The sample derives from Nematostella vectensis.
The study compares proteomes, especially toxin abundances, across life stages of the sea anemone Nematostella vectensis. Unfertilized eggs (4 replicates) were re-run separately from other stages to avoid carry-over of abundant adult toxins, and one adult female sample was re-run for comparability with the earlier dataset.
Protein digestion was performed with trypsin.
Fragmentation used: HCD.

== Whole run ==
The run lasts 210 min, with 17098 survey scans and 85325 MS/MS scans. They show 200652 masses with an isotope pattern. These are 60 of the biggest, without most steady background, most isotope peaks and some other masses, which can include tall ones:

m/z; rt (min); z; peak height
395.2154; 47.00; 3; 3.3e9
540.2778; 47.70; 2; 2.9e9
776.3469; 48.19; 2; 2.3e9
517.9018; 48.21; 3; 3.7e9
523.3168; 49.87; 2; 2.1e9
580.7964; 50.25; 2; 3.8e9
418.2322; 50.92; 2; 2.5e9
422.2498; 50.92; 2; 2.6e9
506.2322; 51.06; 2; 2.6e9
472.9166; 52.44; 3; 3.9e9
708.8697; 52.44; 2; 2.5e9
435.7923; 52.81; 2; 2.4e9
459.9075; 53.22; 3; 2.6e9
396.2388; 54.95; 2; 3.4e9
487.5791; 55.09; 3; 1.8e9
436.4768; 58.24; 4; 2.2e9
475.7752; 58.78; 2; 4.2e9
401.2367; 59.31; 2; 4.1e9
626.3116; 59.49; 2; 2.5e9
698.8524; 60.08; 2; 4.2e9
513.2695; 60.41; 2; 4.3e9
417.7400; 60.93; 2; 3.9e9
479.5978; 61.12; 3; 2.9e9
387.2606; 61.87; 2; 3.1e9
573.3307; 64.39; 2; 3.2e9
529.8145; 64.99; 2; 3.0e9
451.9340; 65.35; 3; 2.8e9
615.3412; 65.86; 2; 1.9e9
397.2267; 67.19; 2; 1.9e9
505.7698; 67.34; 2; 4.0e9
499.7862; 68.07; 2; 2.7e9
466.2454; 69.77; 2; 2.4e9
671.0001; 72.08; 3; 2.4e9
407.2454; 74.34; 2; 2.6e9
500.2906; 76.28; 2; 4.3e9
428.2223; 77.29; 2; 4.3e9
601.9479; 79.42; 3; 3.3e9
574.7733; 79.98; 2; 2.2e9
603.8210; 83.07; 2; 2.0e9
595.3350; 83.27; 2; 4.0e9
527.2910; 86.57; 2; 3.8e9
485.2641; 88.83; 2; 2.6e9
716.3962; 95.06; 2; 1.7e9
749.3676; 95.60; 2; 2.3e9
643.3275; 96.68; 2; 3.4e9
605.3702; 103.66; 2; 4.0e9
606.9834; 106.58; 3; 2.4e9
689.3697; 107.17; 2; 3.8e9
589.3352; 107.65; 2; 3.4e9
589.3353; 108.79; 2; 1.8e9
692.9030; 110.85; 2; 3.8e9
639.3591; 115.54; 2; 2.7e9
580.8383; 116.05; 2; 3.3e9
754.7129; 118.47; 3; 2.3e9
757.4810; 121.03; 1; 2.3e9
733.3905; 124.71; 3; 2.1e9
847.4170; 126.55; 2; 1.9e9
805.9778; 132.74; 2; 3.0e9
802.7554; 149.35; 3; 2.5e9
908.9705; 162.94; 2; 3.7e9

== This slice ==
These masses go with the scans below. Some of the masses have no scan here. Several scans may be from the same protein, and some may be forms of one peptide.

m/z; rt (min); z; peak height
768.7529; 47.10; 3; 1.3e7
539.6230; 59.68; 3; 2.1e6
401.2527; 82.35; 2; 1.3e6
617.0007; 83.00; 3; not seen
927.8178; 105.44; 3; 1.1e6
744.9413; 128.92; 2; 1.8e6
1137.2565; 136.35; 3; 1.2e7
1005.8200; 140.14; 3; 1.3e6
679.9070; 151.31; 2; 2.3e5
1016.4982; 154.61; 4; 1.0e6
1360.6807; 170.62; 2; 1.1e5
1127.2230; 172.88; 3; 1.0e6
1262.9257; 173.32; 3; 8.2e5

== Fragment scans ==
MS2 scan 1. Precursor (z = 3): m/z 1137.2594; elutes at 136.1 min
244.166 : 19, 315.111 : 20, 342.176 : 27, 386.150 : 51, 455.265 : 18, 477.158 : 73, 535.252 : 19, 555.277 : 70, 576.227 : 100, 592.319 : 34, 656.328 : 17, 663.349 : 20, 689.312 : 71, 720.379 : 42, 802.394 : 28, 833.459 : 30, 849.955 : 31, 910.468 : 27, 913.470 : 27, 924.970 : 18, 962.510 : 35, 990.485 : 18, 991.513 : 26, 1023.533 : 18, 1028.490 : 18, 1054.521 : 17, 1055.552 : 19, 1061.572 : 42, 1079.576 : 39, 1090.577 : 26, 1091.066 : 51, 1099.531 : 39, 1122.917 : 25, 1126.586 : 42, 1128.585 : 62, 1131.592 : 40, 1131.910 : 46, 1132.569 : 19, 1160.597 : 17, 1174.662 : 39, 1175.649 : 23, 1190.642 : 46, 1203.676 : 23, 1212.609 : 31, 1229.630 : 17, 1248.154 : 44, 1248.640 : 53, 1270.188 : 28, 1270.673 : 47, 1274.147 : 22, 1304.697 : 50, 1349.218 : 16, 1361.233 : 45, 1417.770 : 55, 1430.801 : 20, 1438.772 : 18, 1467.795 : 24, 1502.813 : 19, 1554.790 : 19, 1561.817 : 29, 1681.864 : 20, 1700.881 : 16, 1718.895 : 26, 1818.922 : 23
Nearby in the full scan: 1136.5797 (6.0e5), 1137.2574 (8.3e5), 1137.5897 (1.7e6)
Peptide call: no reliable match

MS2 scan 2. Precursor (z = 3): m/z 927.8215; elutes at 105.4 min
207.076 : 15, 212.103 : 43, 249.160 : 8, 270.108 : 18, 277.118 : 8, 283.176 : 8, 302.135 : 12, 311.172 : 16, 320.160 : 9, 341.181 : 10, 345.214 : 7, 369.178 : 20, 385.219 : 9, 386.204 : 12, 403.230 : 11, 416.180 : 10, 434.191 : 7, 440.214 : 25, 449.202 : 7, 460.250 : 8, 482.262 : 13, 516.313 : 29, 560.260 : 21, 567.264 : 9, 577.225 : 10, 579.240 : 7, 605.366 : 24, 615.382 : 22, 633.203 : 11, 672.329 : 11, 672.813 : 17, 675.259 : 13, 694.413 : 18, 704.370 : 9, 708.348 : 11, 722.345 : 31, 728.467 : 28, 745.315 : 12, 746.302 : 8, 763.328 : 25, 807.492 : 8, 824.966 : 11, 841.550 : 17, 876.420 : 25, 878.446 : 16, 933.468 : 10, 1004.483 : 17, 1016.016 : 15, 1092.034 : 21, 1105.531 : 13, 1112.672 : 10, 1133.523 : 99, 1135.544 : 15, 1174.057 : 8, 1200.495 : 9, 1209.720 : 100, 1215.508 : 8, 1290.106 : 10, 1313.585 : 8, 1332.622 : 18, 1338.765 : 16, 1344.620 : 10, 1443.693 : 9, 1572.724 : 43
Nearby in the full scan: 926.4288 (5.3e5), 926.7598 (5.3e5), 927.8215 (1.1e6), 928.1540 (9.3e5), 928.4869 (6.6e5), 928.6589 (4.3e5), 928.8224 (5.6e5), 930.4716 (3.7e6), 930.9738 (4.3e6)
Peptide call: ITFRGEGDQEPNVEPGDVILVIQQK, 99%
Marked peaks:
| m/z | ion |
|---|---|
| 212.103 | PN internal |
| 270.108 | PGD internal |
| 311.172 | PNV internal |
| 369.178 | PGDV internal |
| 385.219 | y3-H2O |
| 386.204 | y3-NH3 |
| 403.230 | y3 |
| 440.214 | EPNV internal |
| 482.262 | PGDVI internal |
| 516.313 | y4 |
| 567.264 | b10(2+) |
| 605.366 | y11(2+) |
| 615.382 | y5 |
| 672.813 | b12(2+) |
| 704.370 | b6 |
| 722.345 | b13(2+) |
| 728.467 | y6 |
| 824.966 | y15(2+) |
| 841.550 | y7 |
| 876.420 | b8 |
| 1004.483 | b9 |
| 1105.531 | a10 |
| 1112.672 | y10 |
| 1133.523 | b10 |
| 1209.720 | y11 |
| 1338.765 | y12 |
| 1344.620 | b12 |
| 1443.693 | b13 |
| 1572.724 | b14 |

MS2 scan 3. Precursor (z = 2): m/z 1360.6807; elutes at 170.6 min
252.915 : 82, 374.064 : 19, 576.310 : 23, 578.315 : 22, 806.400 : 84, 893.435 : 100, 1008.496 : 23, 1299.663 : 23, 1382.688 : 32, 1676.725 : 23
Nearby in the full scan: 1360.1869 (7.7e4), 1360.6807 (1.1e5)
Peptide call: VSFLEIYNEELFDLLSPNFETAK at M+2, 55% or VSFLEIYN[Deamidated]EELFDLLSPNFETAK at M+1, 5%
Marked peaks, taking the likeliest candidate:
| m/z | ion |
|---|---|
| 576.310 | b5 |
| 806.400 | y7 |
| 893.435 | y8 |

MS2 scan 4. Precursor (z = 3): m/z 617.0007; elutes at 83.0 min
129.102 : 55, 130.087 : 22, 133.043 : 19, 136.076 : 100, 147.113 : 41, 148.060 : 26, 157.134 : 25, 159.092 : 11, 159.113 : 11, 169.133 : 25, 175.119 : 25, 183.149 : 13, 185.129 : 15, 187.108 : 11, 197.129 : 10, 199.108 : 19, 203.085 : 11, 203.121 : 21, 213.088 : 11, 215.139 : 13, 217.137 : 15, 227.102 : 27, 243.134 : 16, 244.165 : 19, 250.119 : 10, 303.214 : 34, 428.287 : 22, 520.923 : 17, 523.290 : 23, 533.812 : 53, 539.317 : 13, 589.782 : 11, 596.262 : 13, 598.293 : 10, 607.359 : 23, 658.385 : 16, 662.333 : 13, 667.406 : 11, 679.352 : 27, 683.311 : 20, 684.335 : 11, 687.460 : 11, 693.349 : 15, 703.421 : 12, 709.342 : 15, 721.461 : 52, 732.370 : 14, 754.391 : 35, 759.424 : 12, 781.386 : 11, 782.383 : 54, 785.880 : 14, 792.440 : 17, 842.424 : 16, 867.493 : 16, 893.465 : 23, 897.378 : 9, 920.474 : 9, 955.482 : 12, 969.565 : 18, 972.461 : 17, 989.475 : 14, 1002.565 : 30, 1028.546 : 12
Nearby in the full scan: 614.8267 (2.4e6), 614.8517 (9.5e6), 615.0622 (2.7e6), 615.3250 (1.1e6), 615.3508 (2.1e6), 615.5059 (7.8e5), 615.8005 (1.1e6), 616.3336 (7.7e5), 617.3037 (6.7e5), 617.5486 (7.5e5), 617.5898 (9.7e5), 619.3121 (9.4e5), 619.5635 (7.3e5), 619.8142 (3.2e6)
Peptide call: FRESYVPPLTPELTAK at M+1, 90%
Marked peaks:
| m/z | ion |
|---|---|
| 129.102 | y1-H2O |
| 130.087 | y1-NH3 |
| 136.076 | immonium Y |
| 147.113 | y1 |
| 533.812 | y10(2+) |
| 658.385 | y6 |
| 683.311 | b5 |
| 754.391 | a6 |
| 759.424 | y7 |
| 782.383 | b6 |
| 969.565 | y9 |

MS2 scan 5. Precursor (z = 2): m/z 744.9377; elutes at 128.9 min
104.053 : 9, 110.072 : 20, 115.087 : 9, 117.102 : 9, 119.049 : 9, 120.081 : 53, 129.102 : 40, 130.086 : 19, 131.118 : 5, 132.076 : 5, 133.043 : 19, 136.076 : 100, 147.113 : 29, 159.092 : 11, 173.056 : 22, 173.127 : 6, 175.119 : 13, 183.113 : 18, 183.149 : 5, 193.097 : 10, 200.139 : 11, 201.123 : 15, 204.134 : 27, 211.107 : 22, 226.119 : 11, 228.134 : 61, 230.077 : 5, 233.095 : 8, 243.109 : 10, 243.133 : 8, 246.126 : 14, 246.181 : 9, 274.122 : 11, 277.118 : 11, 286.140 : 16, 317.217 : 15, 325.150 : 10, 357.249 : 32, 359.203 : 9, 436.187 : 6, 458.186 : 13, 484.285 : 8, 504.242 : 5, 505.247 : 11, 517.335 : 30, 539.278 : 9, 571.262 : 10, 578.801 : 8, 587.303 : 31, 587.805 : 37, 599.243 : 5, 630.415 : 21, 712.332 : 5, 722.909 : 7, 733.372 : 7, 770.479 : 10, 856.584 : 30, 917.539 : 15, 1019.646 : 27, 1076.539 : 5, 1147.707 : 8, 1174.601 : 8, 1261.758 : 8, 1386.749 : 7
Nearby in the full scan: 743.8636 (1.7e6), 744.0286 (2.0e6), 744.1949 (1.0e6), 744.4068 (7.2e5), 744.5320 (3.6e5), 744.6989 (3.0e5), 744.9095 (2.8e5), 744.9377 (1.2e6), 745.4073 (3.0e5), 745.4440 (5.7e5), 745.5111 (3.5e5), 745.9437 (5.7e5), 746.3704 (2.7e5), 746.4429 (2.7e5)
Peptide call: LNNQYLLLSLLGK, 90%
Marked peaks:
| m/z | ion |
|---|---|
| 129.102 | y1-H2O |
| 130.086 | y1-NH3 |
| 136.076 | immonium Y |
| 147.113 | y1 |
| 200.139 | a2 |
| 204.134 | y2 |
| 211.107 | b2-NH3 |
| 228.134 | b2 |
| 317.217 | y3 |
| 325.150 | b3-NH3 |
| 517.335 | y5 |
| 630.415 | y6 |
| 856.584 | y8 |
| 1019.646 | y9 |
| 1147.707 | y10 |
| 1261.758 | y11 |

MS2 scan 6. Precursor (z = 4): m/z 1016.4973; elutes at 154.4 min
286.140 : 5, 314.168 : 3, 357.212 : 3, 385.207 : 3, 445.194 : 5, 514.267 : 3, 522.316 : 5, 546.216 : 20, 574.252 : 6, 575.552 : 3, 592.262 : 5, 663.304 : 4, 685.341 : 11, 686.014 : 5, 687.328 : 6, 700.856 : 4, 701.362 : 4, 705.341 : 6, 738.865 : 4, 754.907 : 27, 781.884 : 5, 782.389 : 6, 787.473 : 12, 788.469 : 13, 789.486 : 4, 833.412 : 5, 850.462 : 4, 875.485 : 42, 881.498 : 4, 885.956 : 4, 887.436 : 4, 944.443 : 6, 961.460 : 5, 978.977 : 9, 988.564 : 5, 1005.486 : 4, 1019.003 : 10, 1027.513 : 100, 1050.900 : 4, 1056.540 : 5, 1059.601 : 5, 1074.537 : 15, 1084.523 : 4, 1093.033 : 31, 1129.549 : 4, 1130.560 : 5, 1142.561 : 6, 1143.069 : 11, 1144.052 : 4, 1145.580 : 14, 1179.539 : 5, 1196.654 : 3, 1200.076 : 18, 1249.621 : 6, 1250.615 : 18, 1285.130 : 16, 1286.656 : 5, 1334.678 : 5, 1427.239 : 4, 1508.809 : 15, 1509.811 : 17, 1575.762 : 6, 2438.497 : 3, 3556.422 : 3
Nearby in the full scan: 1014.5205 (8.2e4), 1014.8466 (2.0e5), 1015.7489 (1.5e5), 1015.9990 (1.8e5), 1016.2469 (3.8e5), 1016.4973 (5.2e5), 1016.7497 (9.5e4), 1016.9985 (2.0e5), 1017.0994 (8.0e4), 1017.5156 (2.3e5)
Peptide call: SLDEFLQQLASC[Carbamidomethyl]VAVDVMPGEFDPTNHALPQQPLHR at M+3, 99%
Marked peaks:
| m/z | ion |
|---|---|
| 286.140 | AVD internal |
| 314.168 | VDV internal |
| 385.207 | VAVD internal |
| 445.194 | b4 |
| 522.316 | y4 |
| 546.216 | PGEFD internal |
| 574.252 | b5-H2O |
| 592.262 | b5 |
| 685.341 | y18(3+) |
| 687.328 | b6-H2O |
| 705.341 | b6 |
| 754.907 | y13(2+) |
| 833.412 | b7 |
| 875.485 | y7 |
| 885.956 | y15(2+) |
| 944.443 | b8-NH3 |
| 961.460 | b8 |
| 978.977 | y17(2+) |
| 988.564 | y8 |
| 1019.003 | y18-NH3(2+) |
| 1027.513 | y18(2+) |
| 1056.540 | b9-H2O |
| 1059.601 | y9 |
| 1074.537 | b9 |
| 1084.523 | y19-NH3(2+) |
| 1093.033 | y19(2+) |
| 1142.561 | y20(2+) |
| 1143.069 | y20(2+)+i |
| 1145.580 | b10 |
| 1196.654 | y10 |
| 1200.076 | y21(2+) |
| 1249.621 | y22(2+) |
| 1285.130 | y23(2+) |
| 1334.678 | y24(2+) |
| 1508.809 | y13 |
| 1509.811 | y13+i |

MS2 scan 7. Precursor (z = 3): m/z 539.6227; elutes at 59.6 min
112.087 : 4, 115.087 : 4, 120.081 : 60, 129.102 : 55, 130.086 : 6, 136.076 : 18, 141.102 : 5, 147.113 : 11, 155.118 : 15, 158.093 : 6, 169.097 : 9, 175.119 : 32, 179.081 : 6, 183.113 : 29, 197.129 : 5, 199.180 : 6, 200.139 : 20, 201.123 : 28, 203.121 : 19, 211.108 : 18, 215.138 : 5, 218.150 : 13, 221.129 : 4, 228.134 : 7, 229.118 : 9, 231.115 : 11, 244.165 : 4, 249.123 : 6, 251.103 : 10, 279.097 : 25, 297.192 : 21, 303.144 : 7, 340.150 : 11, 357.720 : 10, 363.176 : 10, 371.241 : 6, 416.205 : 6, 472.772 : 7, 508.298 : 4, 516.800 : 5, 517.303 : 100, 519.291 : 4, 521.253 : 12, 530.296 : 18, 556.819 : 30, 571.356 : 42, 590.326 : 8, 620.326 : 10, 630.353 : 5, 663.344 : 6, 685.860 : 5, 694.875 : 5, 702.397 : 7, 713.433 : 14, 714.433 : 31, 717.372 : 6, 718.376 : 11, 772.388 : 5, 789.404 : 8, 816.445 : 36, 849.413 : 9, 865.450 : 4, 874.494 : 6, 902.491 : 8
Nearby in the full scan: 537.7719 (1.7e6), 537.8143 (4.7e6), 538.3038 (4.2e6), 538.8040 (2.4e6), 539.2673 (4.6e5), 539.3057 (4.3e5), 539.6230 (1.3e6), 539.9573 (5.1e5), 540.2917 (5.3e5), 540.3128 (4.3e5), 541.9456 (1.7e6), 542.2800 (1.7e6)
Peptide call: EVEFPAKPVVSSEAK, 99%
Marked peaks:
| m/z | ion |
|---|---|
| 120.081 | immonium F |
| 129.102 | y1-H2O |
| 130.086 | y1-NH3 |
| 147.113 | y1 |
| 200.139 | y2-H2O |
| 201.123 | a2 |
| 211.108 | b2-H2O |
| 218.150 | y2 |
| 229.118 | b2 |
| 297.192 | PAK internal |
| 340.150 | b3-H2O |
| 472.772 | y9(2+) |
| 508.298 | y10(2+) |
| 521.253 | y5 |
| 556.819 | y11(2+) |
| 620.326 | y6 |
| 630.353 | y12(2+) |
| 694.875 | y13(2+) |
| 816.445 | y8 |

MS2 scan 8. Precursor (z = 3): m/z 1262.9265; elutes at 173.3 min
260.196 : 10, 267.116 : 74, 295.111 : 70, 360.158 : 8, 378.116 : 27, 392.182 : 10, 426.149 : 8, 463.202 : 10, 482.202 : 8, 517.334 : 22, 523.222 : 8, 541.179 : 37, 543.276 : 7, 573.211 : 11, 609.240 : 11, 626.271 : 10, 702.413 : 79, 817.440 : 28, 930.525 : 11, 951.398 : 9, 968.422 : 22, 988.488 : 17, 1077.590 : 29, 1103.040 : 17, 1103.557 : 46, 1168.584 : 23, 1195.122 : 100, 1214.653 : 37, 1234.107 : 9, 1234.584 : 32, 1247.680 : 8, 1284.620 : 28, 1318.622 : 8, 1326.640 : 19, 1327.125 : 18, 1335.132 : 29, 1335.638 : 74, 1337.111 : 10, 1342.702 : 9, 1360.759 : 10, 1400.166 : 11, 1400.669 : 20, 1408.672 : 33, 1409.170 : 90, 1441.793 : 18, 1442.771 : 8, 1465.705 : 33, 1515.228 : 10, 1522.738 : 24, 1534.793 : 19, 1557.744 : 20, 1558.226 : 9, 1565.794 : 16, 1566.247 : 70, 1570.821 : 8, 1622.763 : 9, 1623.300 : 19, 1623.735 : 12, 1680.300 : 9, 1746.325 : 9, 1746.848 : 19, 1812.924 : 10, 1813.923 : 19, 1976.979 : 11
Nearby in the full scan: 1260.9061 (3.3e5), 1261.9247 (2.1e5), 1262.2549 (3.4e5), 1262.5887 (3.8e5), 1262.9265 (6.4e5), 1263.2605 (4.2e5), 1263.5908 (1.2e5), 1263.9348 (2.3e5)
Peptide call: YMMDLSNLFTTMMTQYNEQ[Deamidated]VQHFIDGQGSILK at M+2, 55% or YMMDLSNLFTTMMTQYN[Deamidated]EQVQHFIDGQGSILK at M+2, 15% or YMMDLSNLFTTMMTQ[Deamidated]YNEQVQHFIDGQGSILK at M+2, 10%
Marked peaks, taking the likeliest candidate:
| m/z | ion |
|---|---|
| 260.196 | y2 |
| 267.116 | a2 |
| 295.111 | b2 |
| 360.158 | MDL internal |
| 378.116 | MMD internal |
| 426.149 | b3 |
| 517.334 | y5 |
| 541.179 | b4 |
| 702.413 | y7 |
| 817.440 | y8 |
| 930.525 | y9 |
| 951.398 | b8-NH3 |
| 968.422 | b8 |
| 1077.590 | y10 |
| 1214.653 | y11 |
| 1234.584 | y21(2+) |
| 1326.640 | y23-H2O(2+) |
| 1327.125 | y23-NH3(2+) |
| 1335.638 | y23(2+) |
| 1342.702 | y12 |
| 1400.166 | y24-H2O(2+) |
| 1400.669 | y24-H2O(2+)+i |
| 1409.170 | y24(2+) |
| 1441.793 | y13 |
| 1465.705 | y25(2+) |
| 1522.738 | y26(2+) |
| 1557.744 | y27-NH3(2+) |
| 1566.247 | y27(2+) |
| 1570.821 | y14 |
| 1680.300 | y29(2+) |
| 1813.923 | y16 |
| 1976.979 | y17 |

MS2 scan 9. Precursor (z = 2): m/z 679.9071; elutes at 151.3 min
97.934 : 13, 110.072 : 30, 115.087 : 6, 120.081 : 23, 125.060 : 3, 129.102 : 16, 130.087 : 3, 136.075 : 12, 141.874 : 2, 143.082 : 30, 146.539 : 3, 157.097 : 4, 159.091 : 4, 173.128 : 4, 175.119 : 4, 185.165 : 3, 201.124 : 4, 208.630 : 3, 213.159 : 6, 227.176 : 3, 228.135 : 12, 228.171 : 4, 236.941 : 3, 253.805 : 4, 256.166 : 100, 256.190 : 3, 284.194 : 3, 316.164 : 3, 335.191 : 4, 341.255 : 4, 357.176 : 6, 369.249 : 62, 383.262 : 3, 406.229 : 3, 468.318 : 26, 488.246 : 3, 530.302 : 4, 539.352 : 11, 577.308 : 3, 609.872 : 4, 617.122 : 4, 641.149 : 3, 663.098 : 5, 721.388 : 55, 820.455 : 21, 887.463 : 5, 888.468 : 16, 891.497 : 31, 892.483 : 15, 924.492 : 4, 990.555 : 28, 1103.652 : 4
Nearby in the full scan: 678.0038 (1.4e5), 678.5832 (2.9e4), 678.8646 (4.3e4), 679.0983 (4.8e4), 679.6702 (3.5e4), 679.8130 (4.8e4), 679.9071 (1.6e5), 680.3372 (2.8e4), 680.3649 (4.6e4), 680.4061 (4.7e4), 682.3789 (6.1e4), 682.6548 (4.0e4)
Peptide call: [Carbamyl]-VLLVAVPAFATSK, 90%
Marked peaks:
| m/z | ion |
|---|---|
| 115.087 | a1 |
| 120.081 | immonium F |
| 129.102 | y1-H2O |
| 130.087 | y1-NH3 |
| 143.082 | b1 |
| 185.165 | LV-CO internal |
| 213.159 | LV internal |
| 227.176 | LL internal |
| 228.171 | a2 |
| 256.166 | b2 |
| 284.194 | LVA internal |
| 316.164 | PAF internal |
| 335.191 | y3 |
| 341.255 | a3 |
| 369.249 | b3 |
| 383.262 | LVAV internal |
| 406.229 | y4 |
| 468.318 | b4 |
| 539.352 | b5 |
| 721.388 | y7 |
| 820.455 | y8 |
| 891.497 | y9 |
| 990.555 | y10 |
| 1103.652 | y11 |

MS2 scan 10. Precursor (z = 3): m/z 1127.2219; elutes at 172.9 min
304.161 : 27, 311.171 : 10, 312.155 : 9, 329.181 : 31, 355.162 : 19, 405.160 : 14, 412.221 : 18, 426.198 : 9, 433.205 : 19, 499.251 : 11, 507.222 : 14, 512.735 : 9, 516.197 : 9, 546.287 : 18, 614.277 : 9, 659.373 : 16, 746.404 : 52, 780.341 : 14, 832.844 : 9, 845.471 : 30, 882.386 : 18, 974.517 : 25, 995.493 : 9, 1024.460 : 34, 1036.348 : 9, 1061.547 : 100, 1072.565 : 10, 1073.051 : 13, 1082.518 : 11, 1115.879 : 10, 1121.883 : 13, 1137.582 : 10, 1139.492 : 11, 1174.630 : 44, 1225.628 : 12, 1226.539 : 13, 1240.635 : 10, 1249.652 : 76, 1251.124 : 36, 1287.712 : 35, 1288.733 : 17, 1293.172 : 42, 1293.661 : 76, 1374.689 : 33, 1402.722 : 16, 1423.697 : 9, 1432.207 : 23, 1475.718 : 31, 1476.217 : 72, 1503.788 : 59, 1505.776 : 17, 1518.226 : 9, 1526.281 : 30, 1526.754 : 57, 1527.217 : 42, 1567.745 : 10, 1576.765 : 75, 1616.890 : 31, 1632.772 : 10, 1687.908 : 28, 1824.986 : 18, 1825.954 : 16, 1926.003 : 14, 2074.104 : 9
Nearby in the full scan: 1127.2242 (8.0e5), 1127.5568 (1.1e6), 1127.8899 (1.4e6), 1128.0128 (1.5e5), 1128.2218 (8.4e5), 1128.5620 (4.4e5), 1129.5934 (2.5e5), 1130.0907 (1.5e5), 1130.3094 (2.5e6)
Peptide call: VQTTSDYSPQEAFTHAITDLISEVSLLEER, 99%
Marked peaks:
| m/z | ion |
|---|---|
| 304.161 | y2 |
| 311.171 | b3-H2O |
| 312.155 | b3-NH3 |
| 329.181 | b3 |
| 355.162 | PQE internal |
| 405.160 | TTSD internal |
| 412.221 | b4-H2O |
| 426.198 | PQEA internal |
| 433.205 | y3 |
| 499.251 | b5-H2O |
| 546.287 | y4 |
| 614.277 | b6-H2O |
| 659.373 | y5 |
| 746.404 | y6 |
| 845.471 | y7 |
| 882.386 | b8 |
| 974.517 | y8 |
| 1061.547 | y9 |
| 1072.565 | y19(2+) |
| 1174.630 | y10 |
| 1240.635 | y22-H2O(2+) |
| 1249.652 | y22(2+) |
| 1287.712 | y11 |
| 1293.172 | y23(2+) |
| 1374.689 | y24(2+) |
| 1423.697 | y25-NH3(2+) |
| 1432.207 | y25(2+) |
| 1475.718 | y26(2+) |
| 1476.217 | y26(2+)+i |
| 1503.788 | y13 |
| 1567.745 | y28-H2O(2+) |
| 1576.765 | y28(2+) |
| 1616.890 | y14 |
| 1687.908 | y15 |
| 1824.986 | y16 |
| 1926.003 | y17 |

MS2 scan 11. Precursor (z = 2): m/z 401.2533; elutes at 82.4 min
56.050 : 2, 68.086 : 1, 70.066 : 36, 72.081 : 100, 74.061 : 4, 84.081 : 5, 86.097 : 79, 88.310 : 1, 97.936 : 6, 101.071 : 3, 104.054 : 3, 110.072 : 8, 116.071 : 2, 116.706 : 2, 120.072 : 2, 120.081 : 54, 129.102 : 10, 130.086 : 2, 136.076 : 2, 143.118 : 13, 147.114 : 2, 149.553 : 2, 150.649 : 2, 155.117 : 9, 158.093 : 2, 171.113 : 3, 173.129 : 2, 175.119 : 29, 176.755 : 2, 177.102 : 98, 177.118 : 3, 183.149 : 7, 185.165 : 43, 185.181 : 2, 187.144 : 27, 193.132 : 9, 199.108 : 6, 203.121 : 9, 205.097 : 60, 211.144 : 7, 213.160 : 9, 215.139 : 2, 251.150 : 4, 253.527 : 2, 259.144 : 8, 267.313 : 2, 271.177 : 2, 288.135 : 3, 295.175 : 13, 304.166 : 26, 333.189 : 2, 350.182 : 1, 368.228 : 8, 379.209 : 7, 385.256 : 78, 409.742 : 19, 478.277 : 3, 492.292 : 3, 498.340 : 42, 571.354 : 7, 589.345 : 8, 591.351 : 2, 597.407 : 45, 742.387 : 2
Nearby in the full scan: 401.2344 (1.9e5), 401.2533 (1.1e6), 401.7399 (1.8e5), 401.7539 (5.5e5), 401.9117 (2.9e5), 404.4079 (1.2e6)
Peptide call: GFVIPIR, 85%
Marked peaks:
| m/z | ion |
|---|---|
| 70.066 | immonium P |
| 72.081 | immonium V |
| 86.097 | immonium L/I |
| 120.081 | immonium F |
| 158.093 | y1-NH3 |
| 175.119 | y1 |
| 177.102 | a2 |
| 183.149 | IP-CO internal |
| 185.165 | VI-CO internal |
| 205.097 | b2 |
| 211.144 | IP internal |
| 213.160 | VI internal |
| 271.177 | y2-NH3 |
| 304.166 | b3 |
| 368.228 | y3-NH3 |
| 385.256 | y3 |
| 498.340 | y4 |
| 597.407 | y5 |

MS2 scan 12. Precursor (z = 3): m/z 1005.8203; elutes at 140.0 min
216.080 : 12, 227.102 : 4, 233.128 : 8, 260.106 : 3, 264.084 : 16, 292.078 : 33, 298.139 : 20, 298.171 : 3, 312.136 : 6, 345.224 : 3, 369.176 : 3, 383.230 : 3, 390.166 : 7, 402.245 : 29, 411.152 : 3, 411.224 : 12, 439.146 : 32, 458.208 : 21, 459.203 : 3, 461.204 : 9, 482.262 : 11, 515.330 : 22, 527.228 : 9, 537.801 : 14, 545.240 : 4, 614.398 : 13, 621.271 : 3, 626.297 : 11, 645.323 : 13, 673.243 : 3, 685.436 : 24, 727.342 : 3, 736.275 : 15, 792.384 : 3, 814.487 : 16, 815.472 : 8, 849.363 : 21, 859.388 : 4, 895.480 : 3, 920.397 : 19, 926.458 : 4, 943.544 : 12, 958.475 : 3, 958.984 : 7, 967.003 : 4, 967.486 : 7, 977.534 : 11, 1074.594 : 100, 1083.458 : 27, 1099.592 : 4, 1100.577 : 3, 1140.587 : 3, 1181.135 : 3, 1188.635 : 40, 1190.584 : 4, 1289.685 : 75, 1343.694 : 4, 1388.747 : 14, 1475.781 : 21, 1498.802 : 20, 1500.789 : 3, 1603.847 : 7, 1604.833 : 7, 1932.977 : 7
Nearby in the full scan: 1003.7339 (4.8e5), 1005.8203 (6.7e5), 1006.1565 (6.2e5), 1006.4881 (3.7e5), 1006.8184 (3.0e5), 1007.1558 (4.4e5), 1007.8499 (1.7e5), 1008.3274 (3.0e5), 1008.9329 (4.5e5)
Peptide call: C[Carbamidomethyl]MFPEAIAYPTMQSVTNPYEAVIGGIR, 99%
Marked peaks:
| m/z | ion |
|---|---|
| 227.102 | PE internal |
| 260.106 | MQ internal |
| 264.084 | a2 |
| 292.078 | b2 |
| 298.139 | PEA internal |
| 345.224 | y3 |
| 390.166 | PYE internal |
| 402.245 | y4 |
| 411.152 | a3 |
| 411.224 | PEAI internal |
| 439.146 | b3 |
| 458.208 | PTMQ internal |
| 461.204 | PYEA internal |
| 482.262 | PEAIA internal |
| 515.330 | y5 |
| 537.801 | y10(2+) |
| 545.240 | PTMQS internal |
| 614.398 | y6 |
| 645.323 | PEAIAY internal |
| 685.436 | y7 |
| 736.275 | b6 |
| 849.363 | b7 |
| 920.397 | b8 |
| 958.475 | y18-NH3(2+) |
| 958.984 | y18-NH3(2+)+i |
| 967.003 | y18(2+) |
| 977.534 | y9 |
| 1074.594 | y10 |
| 1083.458 | b9 |
| 1140.587 | y21(2+) |
| 1188.635 | y11 |
| 1289.685 | y12 |
| 1388.747 | y13 |
| 1475.781 | y14 |
| 1603.847 | y15 |
| 1932.977 | y18 |

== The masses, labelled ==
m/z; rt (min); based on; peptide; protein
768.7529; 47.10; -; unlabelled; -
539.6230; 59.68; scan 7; EVEFPAKPVVSSEAK; Protein kinase domain-containing protein (A7SG68)
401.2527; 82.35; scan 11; GFVIPIR; C-1-tetrahydrofolate synthase, cytoplasmic (A7RG51)
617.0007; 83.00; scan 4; FRESYVPPLTPELTAK at M+1; Kinesin motor domain-containing protein (A7RH21)
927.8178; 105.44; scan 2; ITFRGEGDQEPNVEPGDVILVIQQK; Uncharacterized protein (A7SHV1)
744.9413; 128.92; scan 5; LNNQYLLLSLLGK; Protein kinase domain-containing protein (A7SG68)
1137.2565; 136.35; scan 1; unlabelled; -
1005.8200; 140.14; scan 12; C[Carbamidomethyl]MFPEAIAYPTMQSVTNPYEAVIGGIR; DNA polymerase delta subunit 2 (A7SEA6)
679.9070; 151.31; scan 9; [Carbamyl]-VLLVAVPAFATSK; DNA polymerase delta subunit 2 (A7SEA6)
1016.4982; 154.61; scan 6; SLDEFLQQLASC[Carbamidomethyl]VAVDVMPGEFDPTNHALPQQPLHR at M+3; DNA polymerase delta subunit 2 (A7SEA6)
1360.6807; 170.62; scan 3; VSFLEIYNEELFDLLSPNFETAK at M+2 (uncertain); Kinesin motor domain-containing protein (A7RH21), if the peptide is right
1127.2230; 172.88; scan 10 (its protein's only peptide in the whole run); VQTTSDYSPQEAFTHAITDLISEVSLLEER; DNA-directed RNA polymerase RBP11-like dimerisation domain-containing protein (A7SGE2) (rests on one peptide)
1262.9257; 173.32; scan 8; YMMDLSNLFTTMMTQYNEQ[Deamidated]VQHFIDGQGSILK at M+2 (uncertain); Kinesin motor domain-containing protein (A7RH21), if the peptide is right

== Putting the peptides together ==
- Scans 5 and 7: 2 peptides of Protein kinase domain-containing protein (NEMVEDRAFT_v1g117131, A7SG68). These scans cover residues 164-176 and 405-419 of its 459 residues.
- Scans 6, 9 and 12: 3 peptides of DNA polymerase delta subunit 2 (NEMVEDRAFT_v1g244660, A7SEA6). These scans cover residues 293-355 and 462-474 of its 514 residues.